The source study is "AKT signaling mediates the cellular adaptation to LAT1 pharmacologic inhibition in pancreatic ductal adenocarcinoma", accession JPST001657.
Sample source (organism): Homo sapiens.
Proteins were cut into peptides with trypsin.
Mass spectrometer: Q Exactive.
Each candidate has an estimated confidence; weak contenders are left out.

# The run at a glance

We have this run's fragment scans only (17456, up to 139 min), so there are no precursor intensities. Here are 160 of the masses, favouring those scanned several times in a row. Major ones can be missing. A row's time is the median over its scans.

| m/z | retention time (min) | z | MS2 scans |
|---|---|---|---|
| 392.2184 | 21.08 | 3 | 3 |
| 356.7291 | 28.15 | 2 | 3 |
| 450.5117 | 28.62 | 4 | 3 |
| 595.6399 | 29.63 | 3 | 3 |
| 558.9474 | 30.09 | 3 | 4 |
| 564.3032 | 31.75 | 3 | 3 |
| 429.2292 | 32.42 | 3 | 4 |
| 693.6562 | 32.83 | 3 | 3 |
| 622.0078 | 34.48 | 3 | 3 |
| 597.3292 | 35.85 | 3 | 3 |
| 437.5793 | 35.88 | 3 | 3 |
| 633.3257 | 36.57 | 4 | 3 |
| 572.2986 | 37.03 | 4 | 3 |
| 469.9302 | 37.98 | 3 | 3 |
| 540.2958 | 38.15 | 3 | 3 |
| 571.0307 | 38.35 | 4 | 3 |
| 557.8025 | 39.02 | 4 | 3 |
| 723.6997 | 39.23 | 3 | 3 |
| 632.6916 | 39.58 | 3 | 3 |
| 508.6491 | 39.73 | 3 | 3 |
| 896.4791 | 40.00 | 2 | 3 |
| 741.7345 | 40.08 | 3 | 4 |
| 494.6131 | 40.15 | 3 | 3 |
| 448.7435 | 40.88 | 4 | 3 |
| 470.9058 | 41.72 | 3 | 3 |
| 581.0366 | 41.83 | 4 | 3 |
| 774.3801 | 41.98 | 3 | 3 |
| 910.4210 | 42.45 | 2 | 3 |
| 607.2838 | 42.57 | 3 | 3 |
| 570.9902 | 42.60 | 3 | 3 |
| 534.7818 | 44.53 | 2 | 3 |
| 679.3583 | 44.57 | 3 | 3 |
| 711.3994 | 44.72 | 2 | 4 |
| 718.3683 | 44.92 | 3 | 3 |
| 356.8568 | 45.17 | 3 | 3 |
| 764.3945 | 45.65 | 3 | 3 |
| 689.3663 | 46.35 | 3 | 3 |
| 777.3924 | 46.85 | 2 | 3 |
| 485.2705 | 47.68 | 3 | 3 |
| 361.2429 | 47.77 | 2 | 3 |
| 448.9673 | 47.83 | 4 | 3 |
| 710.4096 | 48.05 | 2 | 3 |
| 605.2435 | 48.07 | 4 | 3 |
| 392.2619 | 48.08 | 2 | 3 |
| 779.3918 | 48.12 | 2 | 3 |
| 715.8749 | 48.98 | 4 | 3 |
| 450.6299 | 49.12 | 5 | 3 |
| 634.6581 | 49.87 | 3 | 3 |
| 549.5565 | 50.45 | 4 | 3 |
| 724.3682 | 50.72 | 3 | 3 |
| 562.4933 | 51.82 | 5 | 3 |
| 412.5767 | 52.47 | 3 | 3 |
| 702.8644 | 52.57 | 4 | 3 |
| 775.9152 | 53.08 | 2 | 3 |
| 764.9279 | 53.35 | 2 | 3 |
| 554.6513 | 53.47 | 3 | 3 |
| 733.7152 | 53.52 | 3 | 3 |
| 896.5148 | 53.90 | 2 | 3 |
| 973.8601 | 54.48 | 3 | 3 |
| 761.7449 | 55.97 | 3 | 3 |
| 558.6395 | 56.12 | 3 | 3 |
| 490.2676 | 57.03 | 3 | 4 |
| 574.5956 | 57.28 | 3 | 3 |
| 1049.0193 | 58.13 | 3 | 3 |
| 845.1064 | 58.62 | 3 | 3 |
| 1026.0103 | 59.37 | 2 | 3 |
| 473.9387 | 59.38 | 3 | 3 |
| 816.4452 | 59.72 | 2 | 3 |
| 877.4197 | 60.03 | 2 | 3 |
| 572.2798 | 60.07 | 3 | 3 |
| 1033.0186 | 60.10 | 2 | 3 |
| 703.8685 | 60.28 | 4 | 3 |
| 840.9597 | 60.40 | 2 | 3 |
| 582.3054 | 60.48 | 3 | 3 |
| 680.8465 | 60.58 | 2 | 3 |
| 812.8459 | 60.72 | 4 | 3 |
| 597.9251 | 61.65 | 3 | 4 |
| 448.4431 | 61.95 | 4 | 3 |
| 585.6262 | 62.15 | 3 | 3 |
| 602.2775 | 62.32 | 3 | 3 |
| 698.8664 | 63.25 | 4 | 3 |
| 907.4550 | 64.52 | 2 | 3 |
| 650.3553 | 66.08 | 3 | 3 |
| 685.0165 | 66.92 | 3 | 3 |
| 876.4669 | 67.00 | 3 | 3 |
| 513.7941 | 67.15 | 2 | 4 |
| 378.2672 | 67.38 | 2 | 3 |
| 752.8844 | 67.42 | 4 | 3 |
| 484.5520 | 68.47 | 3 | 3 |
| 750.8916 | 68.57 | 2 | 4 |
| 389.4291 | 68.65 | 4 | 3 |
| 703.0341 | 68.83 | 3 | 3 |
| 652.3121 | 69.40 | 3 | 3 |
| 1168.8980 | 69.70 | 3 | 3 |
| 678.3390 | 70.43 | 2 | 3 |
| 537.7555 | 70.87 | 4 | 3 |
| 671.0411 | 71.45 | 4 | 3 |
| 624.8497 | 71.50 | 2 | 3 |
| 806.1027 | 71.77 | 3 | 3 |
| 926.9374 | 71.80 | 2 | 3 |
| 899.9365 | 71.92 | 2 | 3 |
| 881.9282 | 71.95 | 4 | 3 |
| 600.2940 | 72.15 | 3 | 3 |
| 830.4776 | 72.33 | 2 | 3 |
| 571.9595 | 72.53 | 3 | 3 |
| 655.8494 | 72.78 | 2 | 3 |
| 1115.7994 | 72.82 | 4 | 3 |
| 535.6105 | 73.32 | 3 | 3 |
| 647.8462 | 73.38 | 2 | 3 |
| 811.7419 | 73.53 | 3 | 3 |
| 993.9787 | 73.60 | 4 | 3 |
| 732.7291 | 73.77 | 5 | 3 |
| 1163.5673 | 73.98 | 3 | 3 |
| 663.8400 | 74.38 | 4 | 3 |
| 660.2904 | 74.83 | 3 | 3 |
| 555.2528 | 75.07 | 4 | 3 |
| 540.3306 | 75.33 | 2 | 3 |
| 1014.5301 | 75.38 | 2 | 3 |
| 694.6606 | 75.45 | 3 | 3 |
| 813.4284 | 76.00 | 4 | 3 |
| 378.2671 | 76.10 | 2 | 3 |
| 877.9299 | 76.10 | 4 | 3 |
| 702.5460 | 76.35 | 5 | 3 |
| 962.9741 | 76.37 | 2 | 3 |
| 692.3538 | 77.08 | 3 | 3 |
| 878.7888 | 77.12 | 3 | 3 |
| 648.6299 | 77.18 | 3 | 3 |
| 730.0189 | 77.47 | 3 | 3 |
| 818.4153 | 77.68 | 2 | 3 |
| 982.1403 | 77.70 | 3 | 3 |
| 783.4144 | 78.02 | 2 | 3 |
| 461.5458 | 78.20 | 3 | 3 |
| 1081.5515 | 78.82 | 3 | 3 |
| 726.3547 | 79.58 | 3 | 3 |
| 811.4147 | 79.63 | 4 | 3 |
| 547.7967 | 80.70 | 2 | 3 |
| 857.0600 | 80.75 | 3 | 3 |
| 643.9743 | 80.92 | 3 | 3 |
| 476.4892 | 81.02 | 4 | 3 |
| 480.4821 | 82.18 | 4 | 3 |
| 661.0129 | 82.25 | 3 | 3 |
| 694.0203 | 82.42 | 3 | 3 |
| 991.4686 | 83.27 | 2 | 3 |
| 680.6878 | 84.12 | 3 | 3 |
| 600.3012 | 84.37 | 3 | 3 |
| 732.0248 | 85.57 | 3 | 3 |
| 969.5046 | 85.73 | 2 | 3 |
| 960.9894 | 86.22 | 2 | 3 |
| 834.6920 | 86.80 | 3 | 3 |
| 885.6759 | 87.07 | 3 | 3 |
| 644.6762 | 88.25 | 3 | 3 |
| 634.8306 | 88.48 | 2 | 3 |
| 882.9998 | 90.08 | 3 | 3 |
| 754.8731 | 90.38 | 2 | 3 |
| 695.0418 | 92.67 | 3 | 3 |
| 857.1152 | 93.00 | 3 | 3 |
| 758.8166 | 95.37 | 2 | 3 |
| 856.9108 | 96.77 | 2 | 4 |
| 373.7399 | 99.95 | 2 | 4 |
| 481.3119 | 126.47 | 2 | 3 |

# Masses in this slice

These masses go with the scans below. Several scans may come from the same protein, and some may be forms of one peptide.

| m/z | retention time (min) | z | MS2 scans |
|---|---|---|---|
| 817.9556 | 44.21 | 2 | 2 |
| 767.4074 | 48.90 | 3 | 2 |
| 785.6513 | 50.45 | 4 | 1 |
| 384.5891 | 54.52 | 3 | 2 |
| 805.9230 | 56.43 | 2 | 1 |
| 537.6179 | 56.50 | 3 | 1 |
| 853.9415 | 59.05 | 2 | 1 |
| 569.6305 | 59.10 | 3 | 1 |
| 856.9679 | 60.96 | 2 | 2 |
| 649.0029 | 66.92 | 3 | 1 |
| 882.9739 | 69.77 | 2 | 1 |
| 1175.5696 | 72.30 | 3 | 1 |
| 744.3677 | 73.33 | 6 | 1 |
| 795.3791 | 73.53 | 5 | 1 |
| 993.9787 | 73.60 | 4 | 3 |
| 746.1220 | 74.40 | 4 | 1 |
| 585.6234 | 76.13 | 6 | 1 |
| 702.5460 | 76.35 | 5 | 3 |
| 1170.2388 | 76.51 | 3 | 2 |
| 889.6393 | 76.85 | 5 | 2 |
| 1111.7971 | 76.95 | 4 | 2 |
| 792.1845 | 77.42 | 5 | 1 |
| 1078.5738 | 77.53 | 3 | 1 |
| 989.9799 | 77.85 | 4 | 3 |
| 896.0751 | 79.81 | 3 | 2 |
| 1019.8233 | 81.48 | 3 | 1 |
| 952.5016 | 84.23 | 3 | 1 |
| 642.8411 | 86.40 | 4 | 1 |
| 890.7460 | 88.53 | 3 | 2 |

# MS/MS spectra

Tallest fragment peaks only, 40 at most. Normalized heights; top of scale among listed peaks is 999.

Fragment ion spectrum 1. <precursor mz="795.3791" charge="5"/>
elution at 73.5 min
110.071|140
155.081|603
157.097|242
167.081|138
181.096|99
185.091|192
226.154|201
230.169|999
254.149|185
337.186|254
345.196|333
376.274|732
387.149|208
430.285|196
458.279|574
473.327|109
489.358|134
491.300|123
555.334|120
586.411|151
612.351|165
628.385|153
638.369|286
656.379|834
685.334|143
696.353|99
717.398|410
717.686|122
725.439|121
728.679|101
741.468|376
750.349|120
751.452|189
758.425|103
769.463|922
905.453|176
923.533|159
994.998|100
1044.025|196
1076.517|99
Labelled peaks:
y1 376.274
y2 491.300
y4 717.398
b1 345.196
b2 458.279
b3 555.334
b4 656.379
b5 769.463
b7 923.533
b4-18 638.369
b5-18 751.452
a2 430.285
a4 628.385
a5 741.468
PG internal 155.081
GV internal 157.097
SP-18 internal 167.081
SP internal 185.091
PGV internal 254.149
PSSD internal 387.149
immonium H 110.071
intact tag 230.169
Peptide: (+229.16)-DLPTIPGVTSPSSDEPPM(+15.99)EASQSHLRNS(+79.97)PEDK(+229.16) (prob. 0.35); or (+229.16)-DLPTIPGVTS(+79.97)PSSDEPPM(+15.99)EASQSHLRNSPEDK(+229.16) (prob. 0.25); or (+229.16)-DLPTIPGVTSPSSDEPPM(+15.99)EASQS(+79.97)HLRNSPEDK(+229.16) (prob. 0.05); or (+229.16)-DLPTIPGVT(+79.97)SPSSDEPPM(+15.99)EASQSHLRNSPEDK(+229.16) (prob. 0.05)
Protein: Eukaryotic translation initiation factor 4E-binding protein 1 (EIF4EBP1, Q13541), if the peptide is right

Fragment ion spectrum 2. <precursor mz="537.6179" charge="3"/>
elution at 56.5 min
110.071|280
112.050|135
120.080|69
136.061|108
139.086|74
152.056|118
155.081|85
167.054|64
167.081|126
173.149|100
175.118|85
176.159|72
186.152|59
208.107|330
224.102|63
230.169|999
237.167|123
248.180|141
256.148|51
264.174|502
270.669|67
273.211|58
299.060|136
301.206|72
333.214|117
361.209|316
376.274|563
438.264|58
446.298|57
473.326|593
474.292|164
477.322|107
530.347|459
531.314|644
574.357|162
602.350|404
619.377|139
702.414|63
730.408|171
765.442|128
Labelled peaks:
y1 376.274
y2 473.326
y2(2+) 237.167
y3 530.347
b1 361.209
b2 474.292
b3 531.314
b4 602.350
b5 730.408
a1 333.214
a2 446.298
a4 574.357
a5 702.414
PG internal 155.081
intact tag 230.169
Peptide: (+229.16)-MIGAQSS(+79.97)PGPK(+229.16) (prob. 0.80); or (+229.16)-MIGAQS(+79.97)SPGPK(+229.16) (prob. 0.20)
Protein: Triple functional domain protein (TRIO, O75962)

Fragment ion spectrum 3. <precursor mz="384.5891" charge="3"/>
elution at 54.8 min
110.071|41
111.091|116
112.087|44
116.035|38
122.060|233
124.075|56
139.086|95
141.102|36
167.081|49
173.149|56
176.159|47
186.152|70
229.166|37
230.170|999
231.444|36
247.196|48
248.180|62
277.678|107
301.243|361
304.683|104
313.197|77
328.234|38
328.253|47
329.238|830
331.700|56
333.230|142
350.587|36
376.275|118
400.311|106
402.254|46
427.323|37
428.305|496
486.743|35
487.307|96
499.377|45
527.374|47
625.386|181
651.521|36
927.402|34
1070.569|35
Labelled peaks: nothing assigned
Peptide: no peptide assigned

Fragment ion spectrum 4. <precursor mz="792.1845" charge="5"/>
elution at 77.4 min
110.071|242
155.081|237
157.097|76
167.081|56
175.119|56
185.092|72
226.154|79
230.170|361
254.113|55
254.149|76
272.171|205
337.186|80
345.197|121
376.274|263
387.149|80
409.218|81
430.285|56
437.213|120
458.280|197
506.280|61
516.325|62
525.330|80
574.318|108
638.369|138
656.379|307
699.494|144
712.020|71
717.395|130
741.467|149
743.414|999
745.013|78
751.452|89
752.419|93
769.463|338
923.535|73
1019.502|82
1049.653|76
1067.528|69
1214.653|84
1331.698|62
Labelled peaks:
y1 376.274
y4 717.395
b1 345.197
b2 458.280
b4 656.379
b5 769.463
b7 923.535
y17-98(2+) 1067.528
b4-18 638.369
b5-18 751.452
a2 430.285
a5 741.467
PGV internal 254.149
PSSD internal 387.149
immonium H 110.071
intact tag 230.170
Peptide: (+229.16)-DLPTIPGVTSPSSDEPPMEASQSHLRNS(+79.97)PEDK(+229.16) (prob. 0.55); or (+229.16)-DLPTIPGVTSPSSDEPPMEASQS(+79.97)HLRNSPEDK(+229.16) (prob. 0.10); or (+229.16)-DLPTIPGVTSPSSDEPPMEAS(+79.97)QSHLRNSPEDK(+229.16) (prob. 0.10); or (+229.16)-DLPTIPGVTS(+79.97)PSSDEPPMEASQSHLRNSPEDK(+229.16) (prob. 0.05)
Protein: Eukaryotic translation initiation factor 4E-binding protein 1 (EIF4EBP1, Q13541)

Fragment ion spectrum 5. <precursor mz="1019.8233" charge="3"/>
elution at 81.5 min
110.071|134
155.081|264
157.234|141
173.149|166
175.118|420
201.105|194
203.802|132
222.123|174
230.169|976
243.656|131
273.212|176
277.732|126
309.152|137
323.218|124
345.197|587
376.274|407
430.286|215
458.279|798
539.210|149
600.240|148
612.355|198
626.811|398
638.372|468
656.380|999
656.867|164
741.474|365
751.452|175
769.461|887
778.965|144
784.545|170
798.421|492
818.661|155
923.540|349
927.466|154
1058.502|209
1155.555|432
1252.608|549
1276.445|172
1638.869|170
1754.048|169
Labelled peaks:
y1 175.118
y7 798.421
y8 927.466
y9 1058.502
y10 1155.555
y11 1252.608
y11(2+) 626.811
b1 345.197
b2 458.279
b4 656.380
b5 769.461
b7 923.540
b4-18 638.372
b5-18 751.452
a2 430.286
a5 741.474
PG internal 155.081
immonium H 110.071
intact tag 230.169
Peptide: (+229.16)-DLPTIPGVTS(+79.97)PSSDEPPMEASQSHLR (prob. 0.45); or (+229.16)-DLPTIPGVT(+79.97)SPSSDEPPMEASQSHLR (prob. 0.25); or (+229.16)-DLPTIPGVTSPS(+79.97)SDEPPMEASQSHLR (prob. 0.10); or (+229.16)-DLPTIPGVTSPSS(+79.97)DEPPMEASQSHLR (prob. 0.10)
Protein: Eukaryotic translation initiation factor 4E-binding protein 1 (EIF4EBP1, Q13541)

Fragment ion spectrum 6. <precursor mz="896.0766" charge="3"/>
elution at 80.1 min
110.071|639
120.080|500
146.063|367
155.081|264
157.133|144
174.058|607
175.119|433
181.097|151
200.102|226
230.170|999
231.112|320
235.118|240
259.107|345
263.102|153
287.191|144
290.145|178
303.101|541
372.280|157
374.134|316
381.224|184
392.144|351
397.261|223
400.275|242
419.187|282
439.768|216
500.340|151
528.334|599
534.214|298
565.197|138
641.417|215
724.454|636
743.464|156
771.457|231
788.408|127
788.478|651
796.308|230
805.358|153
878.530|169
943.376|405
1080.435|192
Labelled peaks:
y1 175.119
y2 290.145
y3 419.187
y4 534.214
y6 796.308
y7 943.376
y8 1080.435
b1 287.191
b2 400.275
b3 528.334
b4 641.417
b5-98 724.454
b7-98 878.530
a2 372.280
a3 500.340
PG internal 155.081
FD internal 263.102
immonium H 110.071
immonium F 120.080
intact tag 230.170
Peptide: (+229.16)-GLQLT(+79.97)PGIGGM(+15.99)QQHFFDDEDR (prob. 0.99)
Protein: Nucleoprotein TPR (TPR, P12270)

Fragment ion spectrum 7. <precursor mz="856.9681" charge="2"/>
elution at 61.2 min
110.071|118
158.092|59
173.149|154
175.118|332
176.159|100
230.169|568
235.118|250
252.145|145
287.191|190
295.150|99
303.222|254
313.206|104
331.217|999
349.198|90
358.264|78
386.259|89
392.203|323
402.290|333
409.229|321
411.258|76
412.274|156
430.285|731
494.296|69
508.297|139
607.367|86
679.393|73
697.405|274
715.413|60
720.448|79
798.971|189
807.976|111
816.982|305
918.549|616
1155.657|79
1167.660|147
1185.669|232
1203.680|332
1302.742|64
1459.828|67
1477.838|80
Labelled peaks:
y1 175.118
y3 409.229
y4 508.297
y5 607.367
y6 720.448
y8 918.549
b1 331.217
b2 430.285
y1-17 158.092
y2-17 295.150
y3-17 392.203
y11-98 1185.669
b2-18 412.274
b5-98 697.405
a1 303.222
a2 402.290
precursor-98(2+) 807.976
PH internal 235.118
PTLV internal 411.258
immonium H 110.071
intact tag 230.169
Peptide: (+229.16)-TVPST(+79.97)PTLVVPHR (prob. 0.80); or (+229.16)-TVPS(+79.97)TPTLVVPHR (prob. 0.15)
Protein: Nucleoprotein TPR (TPR, P12270)

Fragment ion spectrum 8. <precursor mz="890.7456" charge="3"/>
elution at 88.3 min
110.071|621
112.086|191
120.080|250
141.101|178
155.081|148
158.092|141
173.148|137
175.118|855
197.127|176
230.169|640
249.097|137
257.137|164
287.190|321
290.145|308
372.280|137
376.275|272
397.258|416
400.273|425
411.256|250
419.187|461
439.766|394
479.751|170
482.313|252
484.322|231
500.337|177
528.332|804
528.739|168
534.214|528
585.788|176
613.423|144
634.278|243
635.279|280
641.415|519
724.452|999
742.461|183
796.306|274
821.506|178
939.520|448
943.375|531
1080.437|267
Compared with scan 6, this peptide measures about 15.99 Da lighter. Shared peaks include that scan's b4, y1, y2, y3, y4, y6, y7 and y8.
Labelled peaks:
y1 175.118
y2 290.145
y3 419.187
y4 534.214
y6 796.306
y7 943.375
y8 1080.437
b1 287.190
b2 400.273
b3 528.332
b4 641.415
y1-17 158.092
b5-98 724.452
b6-98 821.506
a2 372.280
a3 500.337
a4 613.423
PG internal 155.081
immonium H 110.071
immonium R-17 112.086
immonium F 120.080
intact tag 230.169
Peptide: (+229.16)-GLQLT(+79.97)PGIGGMQQHFFDDEDR (prob. 0.99)
Protein: Nucleoprotein TPR (TPR, P12270)

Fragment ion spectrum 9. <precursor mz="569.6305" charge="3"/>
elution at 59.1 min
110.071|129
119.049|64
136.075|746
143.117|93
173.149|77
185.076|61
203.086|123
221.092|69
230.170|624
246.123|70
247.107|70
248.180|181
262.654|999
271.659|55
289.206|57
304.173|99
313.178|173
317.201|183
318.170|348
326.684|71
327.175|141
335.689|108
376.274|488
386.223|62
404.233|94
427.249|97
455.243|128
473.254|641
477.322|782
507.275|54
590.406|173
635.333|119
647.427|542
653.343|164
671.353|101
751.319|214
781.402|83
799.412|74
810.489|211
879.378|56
Labelled peaks:
y1 376.274
y2 477.322
y3 590.406
y4 647.427
y5 810.489
b1 317.201
b2 404.233
b2-18 386.223
b3-98 473.254
b5-98 671.353
b5-18 751.319
b6-98 799.412
b6-18 879.378
a1 289.206
YG internal 221.092
immonium Y 136.075
intact tag 230.170
Peptide: (+229.16)-SSS(+79.97)PTQYGLTK(+229.16) (prob. 0.95)
Protein: Mitogen-activated protein kinase kinase kinase 20 (MAP3K20, Q9NYL2)

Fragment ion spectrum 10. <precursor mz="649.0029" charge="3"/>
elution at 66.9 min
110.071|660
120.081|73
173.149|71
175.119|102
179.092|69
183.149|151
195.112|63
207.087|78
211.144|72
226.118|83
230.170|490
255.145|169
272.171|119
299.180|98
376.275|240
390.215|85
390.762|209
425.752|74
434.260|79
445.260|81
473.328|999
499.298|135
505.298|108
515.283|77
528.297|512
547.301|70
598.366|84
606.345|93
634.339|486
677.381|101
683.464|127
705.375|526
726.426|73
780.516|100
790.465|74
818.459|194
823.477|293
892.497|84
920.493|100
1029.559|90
Labelled peaks:
y1 175.119
y2 272.171
y5 499.298
y6 598.366
y7 726.426
y8 823.477
b2 434.260
b3 505.298
b4 634.339
b5 705.375
b6 818.459
y2-17 255.145
y9-98 892.497
y10-98 1029.559
y10-98(2+) 515.283
a4 606.345
a5 677.381
a6 790.465
PQ internal 226.118
immonium H 110.071
immonium F 120.081
intact tag 230.170
Peptide: (+229.16)-GFAEAIHS(+79.97)PQVAGVPR (prob. 0.99)
Protein: Nucleoprotein TPR (TPR, P12270)

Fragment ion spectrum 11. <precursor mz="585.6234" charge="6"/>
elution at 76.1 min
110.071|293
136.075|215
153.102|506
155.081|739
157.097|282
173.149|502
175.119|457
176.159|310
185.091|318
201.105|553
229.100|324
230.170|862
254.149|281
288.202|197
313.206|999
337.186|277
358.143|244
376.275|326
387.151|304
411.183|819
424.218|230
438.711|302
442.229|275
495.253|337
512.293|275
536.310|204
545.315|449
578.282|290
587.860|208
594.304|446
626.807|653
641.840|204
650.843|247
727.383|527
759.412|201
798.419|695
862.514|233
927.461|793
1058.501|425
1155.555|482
Labelled peaks:
y1 175.119
y2 288.202
y4 512.293
y6 727.383
y7 798.419
y8 927.461
y9 1058.501
y10 1155.555
y10(2+) 578.282
y11(2+) 626.807
b1 411.183
b5(2+) 438.711
b6(2+) 495.253
b8(2+) 594.304
b9(2+) 650.843
b8-98(2+) 545.315
b9-18(2+) 641.840
PG internal 155.081
GV internal 157.097
SP internal 185.091
PM-28 internal 201.105
PM internal 229.100
PGV internal 254.149
PME internal 358.143
PSSD internal 387.151
PGVTS internal 442.229
immonium H 110.071
intact tag 230.170
Peptide: (+229.16)-T(+79.97)PPRDLPTIPGVTSPSSDEPPMEASQSHLR (prob. 0.90)
Protein: Eukaryotic translation initiation factor 4E-binding protein 1 (EIF4EBP1, Q13541)

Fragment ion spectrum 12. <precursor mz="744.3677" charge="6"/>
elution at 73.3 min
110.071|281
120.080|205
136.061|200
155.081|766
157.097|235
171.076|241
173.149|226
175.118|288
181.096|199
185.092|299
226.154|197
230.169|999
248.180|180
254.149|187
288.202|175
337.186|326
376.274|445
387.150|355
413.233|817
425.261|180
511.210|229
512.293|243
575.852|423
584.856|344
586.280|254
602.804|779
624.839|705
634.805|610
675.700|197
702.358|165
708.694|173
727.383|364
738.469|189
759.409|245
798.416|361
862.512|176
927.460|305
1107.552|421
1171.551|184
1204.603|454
Labelled peaks:
y1 175.118
y2 288.202
y3 425.261
y4 512.293
y6 727.383
y7 798.416
y8 927.460
y10 1171.551
y10(2+) 586.280
y11(2+) 634.805
b2 511.210
y10-64 1107.552
y11-64 1204.603
y11-64(2+) 602.804
b2-98 413.233
b7-98(2+) 624.839
PGV internal 254.149
PSSD internal 387.150
immonium H 110.071
intact tag 230.169
Peptide: (+229.16)-NS(+79.97)PVTK(+229.16)T(+79.97)PPRDLPTIPGVTSPSSDEPPM(+15.99)EASQSHLR with an M+1 precursor (prob. 0.30); or (+229.16)-NS(+79.97)PVTK(+229.16)TPPRDLPTIPGVTS(+79.97)PSSDEPPM(+15.99)EASQSHLR with an M+1 precursor (prob. 0.20); or (+229.16)-NS(+79.97)PVTK(+229.16)TPPRDLPTIPGVTSPSS(+79.97)DEPPM(+15.99)EASQSHLR with an M+1 precursor (prob. 0.10); or (+229.16)-NS(+79.97)PVTK(+229.16)TPPRDLPTIPGVTSPS(+79.97)SDEPPM(+15.99)EASQSHLR with an M+1 precursor (prob. 0.10)
Protein: Eukaryotic translation initiation factor 4E-binding protein 1 (EIF4EBP1, Q13541), if the peptide is right

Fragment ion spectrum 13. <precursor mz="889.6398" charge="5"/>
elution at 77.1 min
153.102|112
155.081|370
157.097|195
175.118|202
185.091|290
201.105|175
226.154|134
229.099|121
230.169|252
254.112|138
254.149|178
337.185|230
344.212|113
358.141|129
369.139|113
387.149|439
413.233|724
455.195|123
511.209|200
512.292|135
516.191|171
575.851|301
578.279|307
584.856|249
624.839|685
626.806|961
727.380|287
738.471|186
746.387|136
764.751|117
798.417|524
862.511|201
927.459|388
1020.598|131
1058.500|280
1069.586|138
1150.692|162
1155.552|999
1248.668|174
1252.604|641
Relative to scan 11, this peptide measures about 935.47 Da heavier. Recurring here: scan 11's y4, y6, y7, y8, y9, y10, y10(2+) and y11(2+).
Labelled peaks:
y1 175.118
y4 512.292
y6 727.380
y7 798.417
y8 927.459
y9 1058.500
y10 1155.552
y10(2+) 578.279
y11 1252.604
y11(2+) 626.806
b1 344.212
b2 511.209
b2-98 413.233
b7-98 1248.668
b7-98(2+) 624.839
b15-98(2+) 1069.586
PG internal 155.081
GV internal 157.097
SP internal 185.091
PM-28 internal 201.105
PM internal 229.099
PGV internal 254.149
PME internal 358.141
PSSD internal 387.149
EPPM internal 455.195
PSSDE internal 516.191
intact tag 230.169
Peptide: (+229.16)-NS(+79.97)PVTK(+229.16)T(+79.97)PPRDLPTIPGVTSPSSDEPPMEASQSHLR (prob. 0.65); or (+229.16)-NS(+79.97)PVT(+79.97)K(+229.16)TPPRDLPTIPGVTSPSSDEPPMEASQSHLR (prob. 0.10)
Protein: Eukaryotic translation initiation factor 4E-binding protein 1 (EIF4EBP1, Q13541), if the peptide is right

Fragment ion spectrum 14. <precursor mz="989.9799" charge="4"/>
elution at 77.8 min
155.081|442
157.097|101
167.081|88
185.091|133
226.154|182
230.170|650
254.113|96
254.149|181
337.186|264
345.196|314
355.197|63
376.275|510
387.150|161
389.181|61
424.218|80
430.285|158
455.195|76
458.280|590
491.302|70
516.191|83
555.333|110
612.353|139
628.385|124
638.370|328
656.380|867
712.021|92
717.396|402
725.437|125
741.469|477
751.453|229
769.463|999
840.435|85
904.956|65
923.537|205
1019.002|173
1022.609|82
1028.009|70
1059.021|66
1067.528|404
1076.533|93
Labelled peaks:
y1 376.275
y2 491.302
y4 717.396
b1 345.196
b2 458.280
b3 555.333
b4 656.380
b5 769.463
b7 923.537
b8 1022.609
y13-98(2+) 840.435
y14-98(2+) 904.956
y16-98(2+) 1019.002
y17-98(2+) 1067.528
b4-18 638.370
b5-18 751.453
a2 430.285
a4 628.385
a5 741.469
PG internal 155.081
GV internal 157.097
SP-18 internal 167.081
SP internal 185.091
PGV internal 254.149
PGVT internal 355.197
PSSD internal 387.150
EPPM internal 455.195
PSSDE internal 516.191
intact tag 230.170
Peptide: (+229.16)-DLPTIPGVTSPSSDEPPMEASQSHLRNS(+79.97)PEDK(+229.16) (prob. 0.65); or (+229.16)-DLPTIPGVTSPSSDEPPMEASQS(+79.97)HLRNSPEDK(+229.16) (prob. 0.15); or (+229.16)-DLPTIPGVTSPSSDEPPMEAS(+79.97)QSHLRNSPEDK(+229.16) (prob. 0.10)
Protein: Eukaryotic translation initiation factor 4E-binding protein 1 (EIF4EBP1, Q13541)

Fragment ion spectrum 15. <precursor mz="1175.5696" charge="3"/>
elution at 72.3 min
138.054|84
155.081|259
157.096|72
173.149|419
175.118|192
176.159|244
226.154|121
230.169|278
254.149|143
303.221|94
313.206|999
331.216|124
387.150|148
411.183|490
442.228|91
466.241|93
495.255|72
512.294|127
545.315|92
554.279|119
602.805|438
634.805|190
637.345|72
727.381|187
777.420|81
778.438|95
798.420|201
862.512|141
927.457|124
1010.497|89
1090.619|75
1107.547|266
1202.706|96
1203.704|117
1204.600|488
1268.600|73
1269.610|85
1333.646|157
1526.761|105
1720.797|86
Against scan 11, this peptide measures about 15.99 Da heavier. The peaks in common include that scan's b1, b6(2+), y1, y4, y6, y7 and y8. Moved by the same mass, divided by the ion's charge: scan 11's y11(2+) to 634.805.
Labelled peaks:
y1 175.118
y4 512.294
y6 727.381
y7 798.420
y8 927.457
y11 1268.600
y11(2+) 634.805
b1 411.183
b6(2+) 495.255
b12(2+) 777.420
y9-64 1010.497
y10-64 1107.547
y11-64 1204.600
y11-64(2+) 602.805
y12-64 1333.646
b5-98 778.438
b8-98(2+) 545.315
b9-98 1202.706
PGV internal 254.149
PSSD internal 387.150
PGVTS internal 442.228
PPRD internal 466.241
intact tag 230.169
b9-98 13C 1203.704
y11 13C 1269.610
Peptide: (+229.16)-T(+79.97)PPRDLPTIPGVTSPSSDEPPM(+15.99)EASQSHLR (prob. 0.90)
Protein: Eukaryotic translation initiation factor 4E-binding protein 1 (EIF4EBP1, Q13541)

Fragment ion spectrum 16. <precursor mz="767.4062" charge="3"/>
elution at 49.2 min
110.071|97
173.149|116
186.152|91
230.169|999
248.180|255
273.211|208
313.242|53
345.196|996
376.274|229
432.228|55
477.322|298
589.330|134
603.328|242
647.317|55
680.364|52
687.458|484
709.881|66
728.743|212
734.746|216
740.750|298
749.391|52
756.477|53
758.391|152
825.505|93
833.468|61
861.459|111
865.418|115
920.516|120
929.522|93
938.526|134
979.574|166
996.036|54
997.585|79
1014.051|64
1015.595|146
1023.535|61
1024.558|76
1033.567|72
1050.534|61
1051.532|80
Labelled peaks:
y1 376.274
y2 477.322
y4 687.458
y8 1015.595
b1 345.196
y5-18 756.477
y8-18 997.585
y15-98(2+) 929.522
b12-98(2+) 758.391
precursor-98(3+) 734.746
intact tag 230.169
Peptide: (+229.16)-N(+0.98)S(+79.97)SQSGGK(+229.16)PGSSPITK(+229.16) (prob. 0.80)
Protein: Mediator of RNA polymerase II transcription subunit 1 (MED1, Q15648), if the peptide is right

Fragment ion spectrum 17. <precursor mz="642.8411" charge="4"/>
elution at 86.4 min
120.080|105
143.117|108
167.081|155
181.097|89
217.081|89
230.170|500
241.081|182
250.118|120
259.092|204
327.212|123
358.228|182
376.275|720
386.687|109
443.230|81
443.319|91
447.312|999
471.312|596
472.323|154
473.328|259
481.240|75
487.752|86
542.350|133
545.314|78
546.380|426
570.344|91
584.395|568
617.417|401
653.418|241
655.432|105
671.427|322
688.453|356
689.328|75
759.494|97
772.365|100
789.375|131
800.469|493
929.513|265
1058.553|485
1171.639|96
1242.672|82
Labelled peaks:
y1 376.275
y2 447.312
y3 546.380
y4 617.417
y5 688.453
y6 759.494
b2 358.228
b3 471.312
b4 584.395
b5 671.427
b6 800.469
b7 929.513
b8 1058.553
b9 1171.639
b10 1242.672
b5-18 653.418
a3 443.319
SE internal 217.081
EE-18 internal 241.081
EE internal 259.092
intact tag 230.170
Peptide: (+229.16)-GAILSEEELAAMS(+79.97)PTAAAVAK(+229.16) (prob. 0.85); or (+229.16)-GAILSEEELAAMSPT(+79.97)AAAVAK(+229.16) (prob. 0.10)
Protein: Nucleoprotein TPR (TPR, P12270)

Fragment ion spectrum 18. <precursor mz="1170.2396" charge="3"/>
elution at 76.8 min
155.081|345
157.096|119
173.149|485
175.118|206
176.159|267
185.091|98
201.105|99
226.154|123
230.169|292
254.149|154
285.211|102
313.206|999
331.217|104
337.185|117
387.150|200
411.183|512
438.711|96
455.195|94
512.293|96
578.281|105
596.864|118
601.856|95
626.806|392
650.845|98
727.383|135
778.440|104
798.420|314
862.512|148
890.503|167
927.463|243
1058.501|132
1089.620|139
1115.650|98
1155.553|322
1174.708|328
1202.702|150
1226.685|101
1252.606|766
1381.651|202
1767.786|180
The same neutral mass as scan 11, in a different charge state. The peaks in common include scan 11's y4, y6, y7, y8, y9, y10, y10(2+) and y11(2+).
Labelled peaks:
y1 175.118
y4 512.293
y6 727.383
y7 798.420
y8 927.463
y9 1058.501
y10 1155.553
y10(2+) 578.281
y11 1252.606
y11(2+) 626.806
y12 1381.651
y16 1767.786
b1 411.183
b5(2+) 438.711
b9(2+) 650.845
b5-98 778.440
b8-98 1089.620
b9-98 1202.702
b9-98(2+) 601.856
PG internal 155.081
GV internal 157.096
SP internal 185.091
PGV internal 254.149
PSSD internal 387.150
EPPM internal 455.195
intact tag 230.169
Peptide: (+229.16)-T(+79.97)PPRDLPTIPGVTSPSSDEPPMEASQSHLR (prob. 0.90)
Protein: Eukaryotic translation initiation factor 4E-binding protein 1 (EIF4EBP1, Q13541)

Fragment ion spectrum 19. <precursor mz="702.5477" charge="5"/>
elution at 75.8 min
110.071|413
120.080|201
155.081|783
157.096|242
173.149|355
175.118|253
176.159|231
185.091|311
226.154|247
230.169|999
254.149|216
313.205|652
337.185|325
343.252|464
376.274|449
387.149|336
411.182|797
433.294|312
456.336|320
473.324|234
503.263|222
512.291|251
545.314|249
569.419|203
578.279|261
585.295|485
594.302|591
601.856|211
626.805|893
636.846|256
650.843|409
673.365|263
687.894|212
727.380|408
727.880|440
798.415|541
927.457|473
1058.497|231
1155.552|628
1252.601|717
The same neutral mass as scan 18, in a different charge state. Recurring here: that scan's y6, y7, y8, y9, y10, y10(2+), y11 and y11(2+).
Labelled peaks:
y1 175.118
y4 512.291
y6 727.380
y7 798.415
y8 927.457
y9 1058.497
y10 1155.552
y10(2+) 578.279
y11 1252.601
y11(2+) 626.805
b1 411.182
b8(2+) 594.302
b9(2+) 650.843
b11(2+) 727.880
b8-98(2+) 545.314
b8-18(2+) 585.295
b9-98(2+) 601.856
PG internal 155.081
GV internal 157.096
SP internal 185.091
PGV internal 254.149
PSSD internal 387.149
immonium H 110.071
intact tag 230.169
Peptide: (+229.16)-T(+79.97)PPRDLPTIPGVTSPSSDEPPMEASQSHLR (prob. 0.90)
Protein: Eukaryotic translation initiation factor 4E-binding protein 1 (EIF4EBP1, Q13541)

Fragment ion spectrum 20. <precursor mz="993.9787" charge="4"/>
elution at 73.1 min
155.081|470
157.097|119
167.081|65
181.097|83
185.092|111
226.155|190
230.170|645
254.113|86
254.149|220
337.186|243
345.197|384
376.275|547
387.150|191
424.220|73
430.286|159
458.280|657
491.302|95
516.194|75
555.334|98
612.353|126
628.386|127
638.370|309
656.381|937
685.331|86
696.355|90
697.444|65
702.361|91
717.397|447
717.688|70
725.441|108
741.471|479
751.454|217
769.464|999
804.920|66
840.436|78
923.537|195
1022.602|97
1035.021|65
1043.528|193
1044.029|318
Labelled peaks:
y1 376.275
y2 491.302
y4 717.397
b1 345.197
b2 458.280
b3 555.334
b4 656.381
b5 769.464
b7 923.537
b8 1022.602
y12-98(2+) 804.920
y13-98(2+) 840.436
b4-18 638.370
b5-18 751.454
a2 430.286
a4 628.386
a5 741.471
PG internal 155.081
GV internal 157.097
SP-18 internal 167.081
SP internal 185.092
PGV internal 254.149
PSSD internal 387.150
PSSDE internal 516.194
intact tag 230.170
Peptide: (+229.16)-DLPTIPGVTSPSSDEPPM(+15.99)EASQSHLRNS(+79.97)PEDK(+229.16) (prob. 0.60); or (+229.16)-DLPTIPGVTSPSSDEPPM(+15.99)EASQS(+79.97)HLRNSPEDK(+229.16) (prob. 0.15); or (+229.16)-DLPTIPGVTSPSSDEPPM(+15.99)EAS(+79.97)QSHLRNSPEDK(+229.16) (prob. 0.10)
Protein: Eukaryotic translation initiation factor 4E-binding protein 1 (EIF4EBP1, Q13541)

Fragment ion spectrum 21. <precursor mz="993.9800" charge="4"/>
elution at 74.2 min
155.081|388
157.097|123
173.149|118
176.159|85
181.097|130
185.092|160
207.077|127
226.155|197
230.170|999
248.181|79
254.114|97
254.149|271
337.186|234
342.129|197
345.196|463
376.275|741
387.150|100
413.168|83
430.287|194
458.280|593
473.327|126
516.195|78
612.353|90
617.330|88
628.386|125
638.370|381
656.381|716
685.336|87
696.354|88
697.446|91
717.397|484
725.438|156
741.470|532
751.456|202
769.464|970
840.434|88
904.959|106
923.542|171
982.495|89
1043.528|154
Labelled peaks:
y1 376.275
y4 717.397
b1 345.196
b2 458.280
b4 656.381
b5 769.464
b7 923.542
y13-98(2+) 840.434
y14-98(2+) 904.959
b4-18 638.370
b5-18 751.456
a2 430.287
a4 628.386
a5 741.470
PG internal 155.081
GV internal 157.097
SP internal 185.092
PGV internal 254.149
DEP internal 342.129
PSSD internal 387.150
PSSDE internal 516.195
intact tag 230.170
Peptide: (+229.16)-DLPTIPGVTSPSSDEPPM(+15.99)EASQSHLRNS(+79.97)PEDK(+229.16) (prob. 0.60); or (+229.16)-DLPTIPGVTSPSSDEPPM(+15.99)EASQS(+79.97)HLRNSPEDK(+229.16) (prob. 0.10); or (+229.16)-DLPTIPGVTSPSSDEPPM(+15.99)EAS(+79.97)QSHLRNSPEDK(+229.16) (prob. 0.10)
Protein: Eukaryotic translation initiation factor 4E-binding protein 1 (EIF4EBP1, Q13541)

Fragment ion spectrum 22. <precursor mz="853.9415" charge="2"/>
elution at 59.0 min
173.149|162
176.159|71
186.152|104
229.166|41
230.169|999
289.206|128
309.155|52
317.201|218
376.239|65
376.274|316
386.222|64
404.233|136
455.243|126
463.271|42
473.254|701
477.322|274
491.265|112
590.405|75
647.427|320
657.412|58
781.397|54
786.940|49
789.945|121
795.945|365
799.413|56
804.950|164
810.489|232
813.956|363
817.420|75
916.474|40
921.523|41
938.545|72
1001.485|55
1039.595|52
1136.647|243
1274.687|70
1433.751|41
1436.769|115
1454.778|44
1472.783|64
The same neutral mass as scan 9, at another charge and at about the same time. The peaks in common include that scan's b1, b2, y1, y2, y3, y4 and y5.
Labelled peaks:
y1 376.274
y2 477.322
y3 590.405
y4 647.427
y5 810.489
y6 938.545
y7 1039.595
y8 1136.647
b1 317.201
b2 404.233
y6-17 921.523
b2-18 386.222
b3-98 473.254
b6-98 799.413
a1 289.206
a2 376.239
precursor-98(2+) 804.950
intact tag 230.169
Peptide: (+229.16)-SSS(+79.97)PTQYGLTK(+229.16) (prob. 0.98)
Protein: Mitogen-activated protein kinase kinase kinase 20 (MAP3K20, Q9NYL2)

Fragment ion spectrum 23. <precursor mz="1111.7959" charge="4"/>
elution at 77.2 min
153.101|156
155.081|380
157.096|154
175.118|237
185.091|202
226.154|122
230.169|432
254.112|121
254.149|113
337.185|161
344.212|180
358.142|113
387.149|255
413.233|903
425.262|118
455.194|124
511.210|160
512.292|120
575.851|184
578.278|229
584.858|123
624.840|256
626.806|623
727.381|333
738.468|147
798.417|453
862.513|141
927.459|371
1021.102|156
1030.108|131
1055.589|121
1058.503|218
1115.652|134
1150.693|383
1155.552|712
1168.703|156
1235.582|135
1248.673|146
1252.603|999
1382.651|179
Labelled peaks:
y1 175.118
y3 425.262
y4 512.292
y6 727.381
y7 798.417
y8 927.459
y9 1058.503
y10 1155.552
y10(2+) 578.278
y11 1252.603
y11(2+) 626.806
b1 344.212
b2 511.210
y11-17 1235.582
b2-98 413.233
b7-98 1168.703
b7-18 1248.673
b7-98(2+) 584.858
b7-18(2+) 624.840
PG internal 155.081
GV internal 157.096
PS internal 185.091
PGV internal 254.149
PME internal 358.142
PSSD internal 387.149
EPPM internal 455.194
intact tag 230.169
Peptide: (+229.16)-NS(+79.97)PVTK(+229.16)TPPRDLPTIPGVTS(+79.97)PSSDEPPMEASQSHLR (prob. 0.20); or (+229.16)-NS(+79.97)PVTK(+229.16)TPPRDLPTIPGVTSPSS(+79.97)DEPPMEASQSHLR (prob. 0.15); or (+229.16)-NS(+79.97)PVTK(+229.16)T(+79.97)PPRDLPTIPGVTSPSSDEPPMEASQSHLR (prob. 0.15); or (+229.16)-NS(+79.97)PVTK(+229.16)TPPRDLPTIPGVTSPS(+79.97)SDEPPMEASQSHLR (prob. 0.15)
Protein: Eukaryotic translation initiation factor 4E-binding protein 1 (EIF4EBP1, Q13541), if the peptide is right

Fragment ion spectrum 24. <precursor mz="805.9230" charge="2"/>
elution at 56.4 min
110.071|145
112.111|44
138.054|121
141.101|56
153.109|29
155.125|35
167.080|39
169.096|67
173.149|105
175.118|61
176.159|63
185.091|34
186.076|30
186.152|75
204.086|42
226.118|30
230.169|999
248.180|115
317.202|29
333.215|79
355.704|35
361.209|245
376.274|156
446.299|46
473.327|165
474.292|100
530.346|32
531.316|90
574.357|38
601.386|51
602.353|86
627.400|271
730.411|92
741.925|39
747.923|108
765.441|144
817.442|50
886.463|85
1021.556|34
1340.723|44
Labelled peaks:
y1 376.274
y2 473.327
y3 530.346
y4 627.400
b1 361.209
b2 474.292
b3 531.316
b4 602.353
b5 730.411
b6 817.442
b7-98 886.463
a1 333.215
a2 446.299
a4 574.357
intact tag 230.169
Peptide: (+229.16)-MIGAQSS(+79.97)PGPK(+229.16) (prob. 0.98)
Protein: Triple functional domain protein (TRIO, O75962)

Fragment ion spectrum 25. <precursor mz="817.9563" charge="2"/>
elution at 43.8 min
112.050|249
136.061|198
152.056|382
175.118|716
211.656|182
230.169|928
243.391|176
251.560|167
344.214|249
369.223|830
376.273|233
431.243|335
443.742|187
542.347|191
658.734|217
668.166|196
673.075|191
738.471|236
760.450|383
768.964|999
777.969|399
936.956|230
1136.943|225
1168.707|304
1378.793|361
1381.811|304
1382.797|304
Labelled peaks:
y1 175.118
y3 369.223
b1 344.214
b2 431.243
b7-98 1168.707
precursor-98(2+) 768.964
intact tag 230.169
Peptide: (+229.16)-NSPVTK(+229.16)T(+79.97)PPR (prob. 0.80); or (+229.16)-NSPVT(+79.97)K(+229.16)TPPR (prob. 0.10)
Protein: Eukaryotic translation initiation factor 4E-binding protein 1 (EIF4EBP1, Q13541)

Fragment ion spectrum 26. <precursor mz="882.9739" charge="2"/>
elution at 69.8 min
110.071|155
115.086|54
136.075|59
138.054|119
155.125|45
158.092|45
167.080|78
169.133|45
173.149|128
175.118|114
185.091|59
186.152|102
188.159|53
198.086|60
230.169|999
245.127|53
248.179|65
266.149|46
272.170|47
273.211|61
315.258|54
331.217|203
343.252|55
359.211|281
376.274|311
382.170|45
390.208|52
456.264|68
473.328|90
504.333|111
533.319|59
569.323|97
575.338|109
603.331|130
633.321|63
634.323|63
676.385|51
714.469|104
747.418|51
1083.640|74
Labelled peaks:
y1 376.274
y2 504.333
y4 714.469
b1 359.211
b2 456.264
b3 603.331
a1 331.217
a3 575.338
intact tag 230.169
Peptide: (+229.16)-EPFPPSS(+79.97)PLQK(+229.16) (prob. 0.80); or (+229.16)-EPFPPS(+79.97)SPLQK(+229.16) (prob. 0.20)
Protein: Triple functional domain protein (TRIO, O75962)

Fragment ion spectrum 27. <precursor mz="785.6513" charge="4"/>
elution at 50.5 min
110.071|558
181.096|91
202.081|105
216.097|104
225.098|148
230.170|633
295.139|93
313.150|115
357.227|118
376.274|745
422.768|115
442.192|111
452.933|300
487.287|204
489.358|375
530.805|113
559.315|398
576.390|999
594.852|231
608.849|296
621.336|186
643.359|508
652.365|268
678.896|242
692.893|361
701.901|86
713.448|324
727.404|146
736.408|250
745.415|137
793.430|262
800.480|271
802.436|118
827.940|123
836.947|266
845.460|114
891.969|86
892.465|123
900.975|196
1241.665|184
Labelled peaks:
y1 376.274
y2 489.358
y3 576.390
y4 713.448
y4(2+) 357.227
y5 800.480
y9 1241.665
y9(2+) 621.336
b4(2+) 422.768
b5(2+) 487.287
b6(2+) 530.805
b7(2+) 559.315
b8(2+) 608.849
b9(2+) 652.365
b10(2+) 701.901
b11(2+) 745.415
b12(2+) 802.436
b9-18(2+) 643.359
b10-18(2+) 692.893
b11-18(2+) 736.408
b12-18(2+) 793.430
b13-98(2+) 836.947
b14-98(2+) 900.975
SN internal 202.081
TN internal 216.097
SH internal 225.098
PTN-18 internal 295.139
PTN internal 313.150
PTNE internal 442.192
immonium H 110.071
intact tag 230.170
Peptide: (+229.16)-AGK(+229.16)EESGVSVSNS(+79.97)QPTNESHSIK(+229.16) (prob. 0.55); or (+229.16)-AGK(+229.16)EESGVSVS(+79.97)NSQPTNESHSIK(+229.16) (prob. 0.30); or (+229.16)-AGK(+229.16)EESGVS(+79.97)VSNSQPTNESHSIK(+229.16) (prob. 0.15)
Protein: Equilibrative nucleoside transporter 1 (SLC29A1, Q99808)

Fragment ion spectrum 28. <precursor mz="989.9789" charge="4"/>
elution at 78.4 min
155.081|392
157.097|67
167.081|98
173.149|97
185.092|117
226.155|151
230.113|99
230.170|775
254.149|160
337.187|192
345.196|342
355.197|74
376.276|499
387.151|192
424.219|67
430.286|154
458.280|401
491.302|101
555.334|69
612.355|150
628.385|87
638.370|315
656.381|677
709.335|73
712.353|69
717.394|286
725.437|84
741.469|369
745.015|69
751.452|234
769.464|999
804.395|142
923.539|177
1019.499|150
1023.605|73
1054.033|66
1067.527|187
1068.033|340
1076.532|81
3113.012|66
Labelled peaks:
y1 376.276
y2 491.302
y4 717.394
y17(2+) 1076.532
b1 345.196
b2 458.280
b3 555.334
b4 656.381
b5 769.464
b7 923.539
y16-17(2+) 1019.499
y17-18(2+) 1067.527
b4-18 638.370
b5-18 751.452
a2 430.286
a4 628.385
a5 741.469
PG internal 155.081
GV internal 157.097
PS-18 internal 167.081
PS internal 185.092
PGV internal 254.149
PGVT internal 355.197
PSSD internal 387.151
intact tag 230.170
y17-18(2+) 13C 1068.033
Peptide: (+229.16)-DLPTIPGVTS(+79.97)PSSDEPPMEASQSHLRNSPEDK(+229.16) (prob. 0.30); or (+229.16)-DLPTIPGVTSPSSDEPPMEASQSHLRNS(+79.97)PEDK(+229.16) (prob. 0.30); or (+229.16)-DLPTIPGVTSPSSDEPPMEASQS(+79.97)HLRNSPEDK(+229.16) (prob. 0.10); or (+229.16)-DLPTIPGVT(+79.97)SPSSDEPPMEASQSHLRNSPEDK(+229.16) (prob. 0.05)
Protein: Eukaryotic translation initiation factor 4E-binding protein 1 (EIF4EBP1, Q13541), if the peptide is right

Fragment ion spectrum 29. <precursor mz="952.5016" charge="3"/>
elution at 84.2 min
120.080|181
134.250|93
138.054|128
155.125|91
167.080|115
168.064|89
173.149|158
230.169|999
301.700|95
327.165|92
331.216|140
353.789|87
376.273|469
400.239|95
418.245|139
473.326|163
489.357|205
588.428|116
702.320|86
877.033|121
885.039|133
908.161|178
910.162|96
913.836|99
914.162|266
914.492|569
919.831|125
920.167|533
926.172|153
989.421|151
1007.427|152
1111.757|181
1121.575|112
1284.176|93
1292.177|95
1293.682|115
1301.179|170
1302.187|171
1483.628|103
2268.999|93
Labelled peaks:
y1 376.273
y2 489.357
y3 588.428
y8 1111.757
y13(2+) 885.039
b1 331.216
b2 418.245
b2-18 400.239
b7-98 989.421
precursor-98(3+) 919.831
intact tag 230.169
Peptide: (+229.16)-TSS(+79.97)EEEDSRREEPSLLLVLK(+229.16) (prob. 0.75); or (+229.16)-TS(+79.97)SEEEDSRREEPSLLLVLK(+229.16) (prob. 0.10)
Protein: Inositol hexakisphosphate and diphosphoinositol-pentakisphosphate kinase 2 (PPIP5K2, O43314)

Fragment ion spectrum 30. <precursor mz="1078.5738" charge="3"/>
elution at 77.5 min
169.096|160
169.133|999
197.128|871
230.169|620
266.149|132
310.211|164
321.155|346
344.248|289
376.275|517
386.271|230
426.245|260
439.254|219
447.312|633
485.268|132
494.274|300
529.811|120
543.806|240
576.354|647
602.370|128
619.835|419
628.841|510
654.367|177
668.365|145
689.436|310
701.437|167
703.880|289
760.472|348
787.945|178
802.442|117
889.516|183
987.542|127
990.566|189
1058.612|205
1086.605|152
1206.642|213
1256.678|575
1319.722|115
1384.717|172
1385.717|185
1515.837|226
Labelled peaks:
y1 376.275
y2 447.312
y3 576.354
y4 689.436
y5 760.472
y6 889.516
y7 990.566
y9 1206.642
y10 1319.722
y12 1515.837
b1 386.271
b7 987.542
b7(2+) 494.274
b8 1086.605
b8(2+) 543.806
b4-17 654.367
b7-18(2+) 485.268
b10-98 1256.678
b10-98(2+) 628.841
a8 1058.612
PA internal 169.096
PV-28 internal 169.133
PV internal 197.128
PAP internal 266.149
PVI internal 310.211
PVIE internal 439.254
intact tag 230.169
Peptide: (+229.16)-RPSTSQTVST(+79.97)PAPVPVIESTEAIEAK(+229.16) (prob. 0.90); or (+229.16)-RPSTSQTVS(+79.97)TPAPVPVIESTEAIEAK(+229.16) (prob. 0.10)
Protein: Nucleoprotein TPR (TPR, P12270)

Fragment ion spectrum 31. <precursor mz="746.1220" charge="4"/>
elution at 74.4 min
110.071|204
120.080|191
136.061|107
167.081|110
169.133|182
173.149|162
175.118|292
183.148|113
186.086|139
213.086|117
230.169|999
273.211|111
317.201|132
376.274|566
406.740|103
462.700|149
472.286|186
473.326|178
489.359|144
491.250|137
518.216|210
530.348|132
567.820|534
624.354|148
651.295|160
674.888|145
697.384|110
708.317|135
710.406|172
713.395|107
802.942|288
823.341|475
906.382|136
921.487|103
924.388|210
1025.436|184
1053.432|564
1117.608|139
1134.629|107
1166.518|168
Labelled peaks:
y1 175.118
y4 472.286
y7(2+) 406.740
b1 317.201
b4 651.295
b5 708.317
b6 823.341
b7 924.388
b8 1053.432
b9 1166.518
y11-98 1134.629
y11-98(2+) 567.820
y13-98(2+) 674.888
y14-98(2+) 710.406
y16-98(2+) 802.942
b7-18 906.382
a8 1025.436
GQ internal 186.086
intact tag 230.169
Peptide: (+229.16)-SSSC(+57.02)GDTELLGQATLPVGS(+79.97)PSRPLSR (prob. 0.95)
Protein: Phospholipid transfer protein C2CD2L (C2CD2L, O14523)

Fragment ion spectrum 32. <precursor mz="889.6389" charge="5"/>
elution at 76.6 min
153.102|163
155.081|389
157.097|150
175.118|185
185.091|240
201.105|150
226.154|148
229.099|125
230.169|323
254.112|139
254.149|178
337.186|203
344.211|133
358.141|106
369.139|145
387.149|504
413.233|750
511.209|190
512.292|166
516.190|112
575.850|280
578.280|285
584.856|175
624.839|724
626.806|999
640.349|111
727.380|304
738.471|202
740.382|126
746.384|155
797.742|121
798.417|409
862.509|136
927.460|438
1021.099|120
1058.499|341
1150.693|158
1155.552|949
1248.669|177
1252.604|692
Labelled peaks:
y1 175.118
y4 512.292
y5 640.349
y6 727.380
y7 798.417
y8 927.460
y9 1058.499
y10 1155.552
y10(2+) 578.280
y11 1252.604
y11(2+) 626.806
b1 344.211
b2 511.209
b2-98 413.233
b7-98 1248.669
b7-98(2+) 624.839
PG internal 155.081
GV internal 157.097
SP internal 185.091
PM-28 internal 201.105
PM internal 229.099
PGV internal 254.149
PME internal 358.141
PSSD internal 387.149
PSSDE internal 516.190
intact tag 230.169
Peptide: (+229.16)-NS(+79.97)PVTK(+229.16)T(+79.97)PPRDLPTIPGVTSPSSDEPPMEASQSHLR (prob. 0.40); or (+229.16)-NS(+79.97)PVTK(+229.16)TPPRDLPTIPGVTS(+79.97)PSSDEPPMEASQSHLR (prob. 0.15); or (+229.16)-NS(+79.97)PVTK(+229.16)TPPRDLPTIPGVTSPSS(+79.97)DEPPMEASQSHLR (prob. 0.10); or (+229.16)-NS(+79.97)PVT(+79.97)K(+229.16)TPPRDLPTIPGVTSPSSDEPPMEASQSHLR (prob. 0.05)
Protein: Eukaryotic translation initiation factor 4E-binding protein 1 (EIF4EBP1, Q13541), if the peptide is right

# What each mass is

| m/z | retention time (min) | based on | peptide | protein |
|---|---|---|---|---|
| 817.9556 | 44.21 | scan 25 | (+229.16)-NSPVTK(+229.16)T(+79.97)PPR (site uncertain) | EIF4EBP1 |
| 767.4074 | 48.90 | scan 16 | (+229.16)-N(+0.98)S(+79.97)SQSGGK(+229.16)PGSSPITK(+229.16) (uncertain) | MED1, if the peptide is right |
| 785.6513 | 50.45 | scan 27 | (+229.16)-AGK(+229.16)EESGVSVSNS(+79.97)QPTNESHSIK(+229.16) (site uncertain) | SLC29A1 |
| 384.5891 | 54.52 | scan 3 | no label | - |
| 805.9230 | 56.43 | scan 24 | (+229.16)-MIGAQSS(+79.97)PGPK(+229.16) | TRIO |
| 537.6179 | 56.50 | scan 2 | (+229.16)-MIGAQSS(+79.97)PGPK(+229.16) (site uncertain) | TRIO |
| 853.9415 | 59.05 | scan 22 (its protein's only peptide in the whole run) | (+229.16)-SSS(+79.97)PTQYGLTK(+229.16) | MAP3K20 (rests on one peptide) |
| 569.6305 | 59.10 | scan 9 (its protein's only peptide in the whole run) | (+229.16)-SSS(+79.97)PTQYGLTK(+229.16) | MAP3K20 (rests on one peptide) |
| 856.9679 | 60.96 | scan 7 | (+229.16)-TVPST(+79.97)PTLVVPHR (site uncertain) | TPR |
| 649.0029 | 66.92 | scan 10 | (+229.16)-GFAEAIHS(+79.97)PQVAGVPR | TPR |
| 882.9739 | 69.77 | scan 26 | (+229.16)-EPFPPSS(+79.97)PLQK(+229.16) (site uncertain) | TRIO |
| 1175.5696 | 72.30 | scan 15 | (+229.16)-T(+79.97)PPRDLPTIPGVTSPSSDEPPM(+15.99)EASQSHLR | EIF4EBP1 |
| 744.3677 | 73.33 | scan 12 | (+229.16)-NS(+79.97)PVTK(+229.16)T(+79.97)PPRDLPTIPGVTSPSSDEPPM(+15.99)EASQSHLR with an M+1 precursor (only a guess) | EIF4EBP1, if the peptide is right |
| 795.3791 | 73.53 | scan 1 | (+229.16)-DLPTIPGVTSPSSDEPPM(+15.99)EASQSHLRNS(+79.97)PEDK(+229.16) (only a guess) | EIF4EBP1, if the peptide is right |
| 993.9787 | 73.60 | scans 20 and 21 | (+229.16)-DLPTIPGVTSPSSDEPPM(+15.99)EASQSHLRNS(+79.97)PEDK(+229.16) (site uncertain) | EIF4EBP1 |
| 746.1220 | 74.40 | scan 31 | (+229.16)-SSSC(+57.02)GDTELLGQATLPVGS(+79.97)PSRPLSR | C2CD2L |
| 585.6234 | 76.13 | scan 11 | (+229.16)-T(+79.97)PPRDLPTIPGVTSPSSDEPPMEASQSHLR | EIF4EBP1 |
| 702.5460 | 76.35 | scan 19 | (+229.16)-T(+79.97)PPRDLPTIPGVTSPSSDEPPMEASQSHLR | EIF4EBP1 |
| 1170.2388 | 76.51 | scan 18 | (+229.16)-T(+79.97)PPRDLPTIPGVTSPSSDEPPMEASQSHLR | EIF4EBP1 |
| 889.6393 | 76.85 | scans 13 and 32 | (+229.16)-NS(+79.97)PVTK(+229.16)T(+79.97)PPRDLPTIPGVTSPSSDEPPMEASQSHLR (uncertain) | EIF4EBP1, if the peptide is right |
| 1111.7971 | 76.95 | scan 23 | (+229.16)-NS(+79.97)PVTK(+229.16)TPPRDLPTIPGVTS(+79.97)PSSDEPPMEASQSHLR (only a guess) | EIF4EBP1, if the peptide is right |
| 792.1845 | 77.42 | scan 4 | (+229.16)-DLPTIPGVTSPSSDEPPMEASQSHLRNS(+79.97)PEDK(+229.16) (site uncertain) | EIF4EBP1 |
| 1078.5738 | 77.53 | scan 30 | (+229.16)-RPSTSQTVST(+79.97)PAPVPVIESTEAIEAK(+229.16) (site uncertain) | TPR |
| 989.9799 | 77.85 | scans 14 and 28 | (+229.16)-DLPTIPGVTSPSSDEPPMEASQSHLRNS(+79.97)PEDK(+229.16) (site uncertain) | EIF4EBP1 |
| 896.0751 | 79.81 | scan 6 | (+229.16)-GLQLT(+79.97)PGIGGM(+15.99)QQHFFDDEDR | TPR |
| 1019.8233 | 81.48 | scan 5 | (+229.16)-DLPTIPGVTS(+79.97)PSSDEPPMEASQSHLR (site uncertain) | EIF4EBP1 |
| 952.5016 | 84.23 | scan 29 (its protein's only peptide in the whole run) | (+229.16)-TSS(+79.97)EEEDSRREEPSLLLVLK(+229.16) (site uncertain) | PPIP5K2 (rests on one peptide) |
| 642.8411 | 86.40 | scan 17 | (+229.16)-GAILSEEELAAMS(+79.97)PTAAAVAK(+229.16) (site uncertain) | TPR |
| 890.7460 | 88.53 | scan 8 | (+229.16)-GLQLT(+79.97)PGIGGMQQHFFDDEDR | TPR |

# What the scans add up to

- Scans 2, 24 and 26: 2 peptides of Triple functional domain protein (TRIO, O75962). These scans cover residues 1757-1767 and 2471-2481 of its 3097 residues.
- Scans 4, 5, 11, 14, 15, 18, 19, 20, 21 and 25: 4 peptides of Eukaryotic translation initiation factor 4E-binding protein 1 (EIF4EBP1, Q13541). These scans cover residues 64-105 of its 118 residues. Scans 1, 12, 13, 23, 28 and 32 may belong here too.
- Scans 6, 7, 8, 10, 17 and 30: 5 peptides of Nucleoprotein TPR (TPR, P12270). These scans cover residues 367-387, 644-669, 2112-2145 and 2148-2163 of its 2363 residues.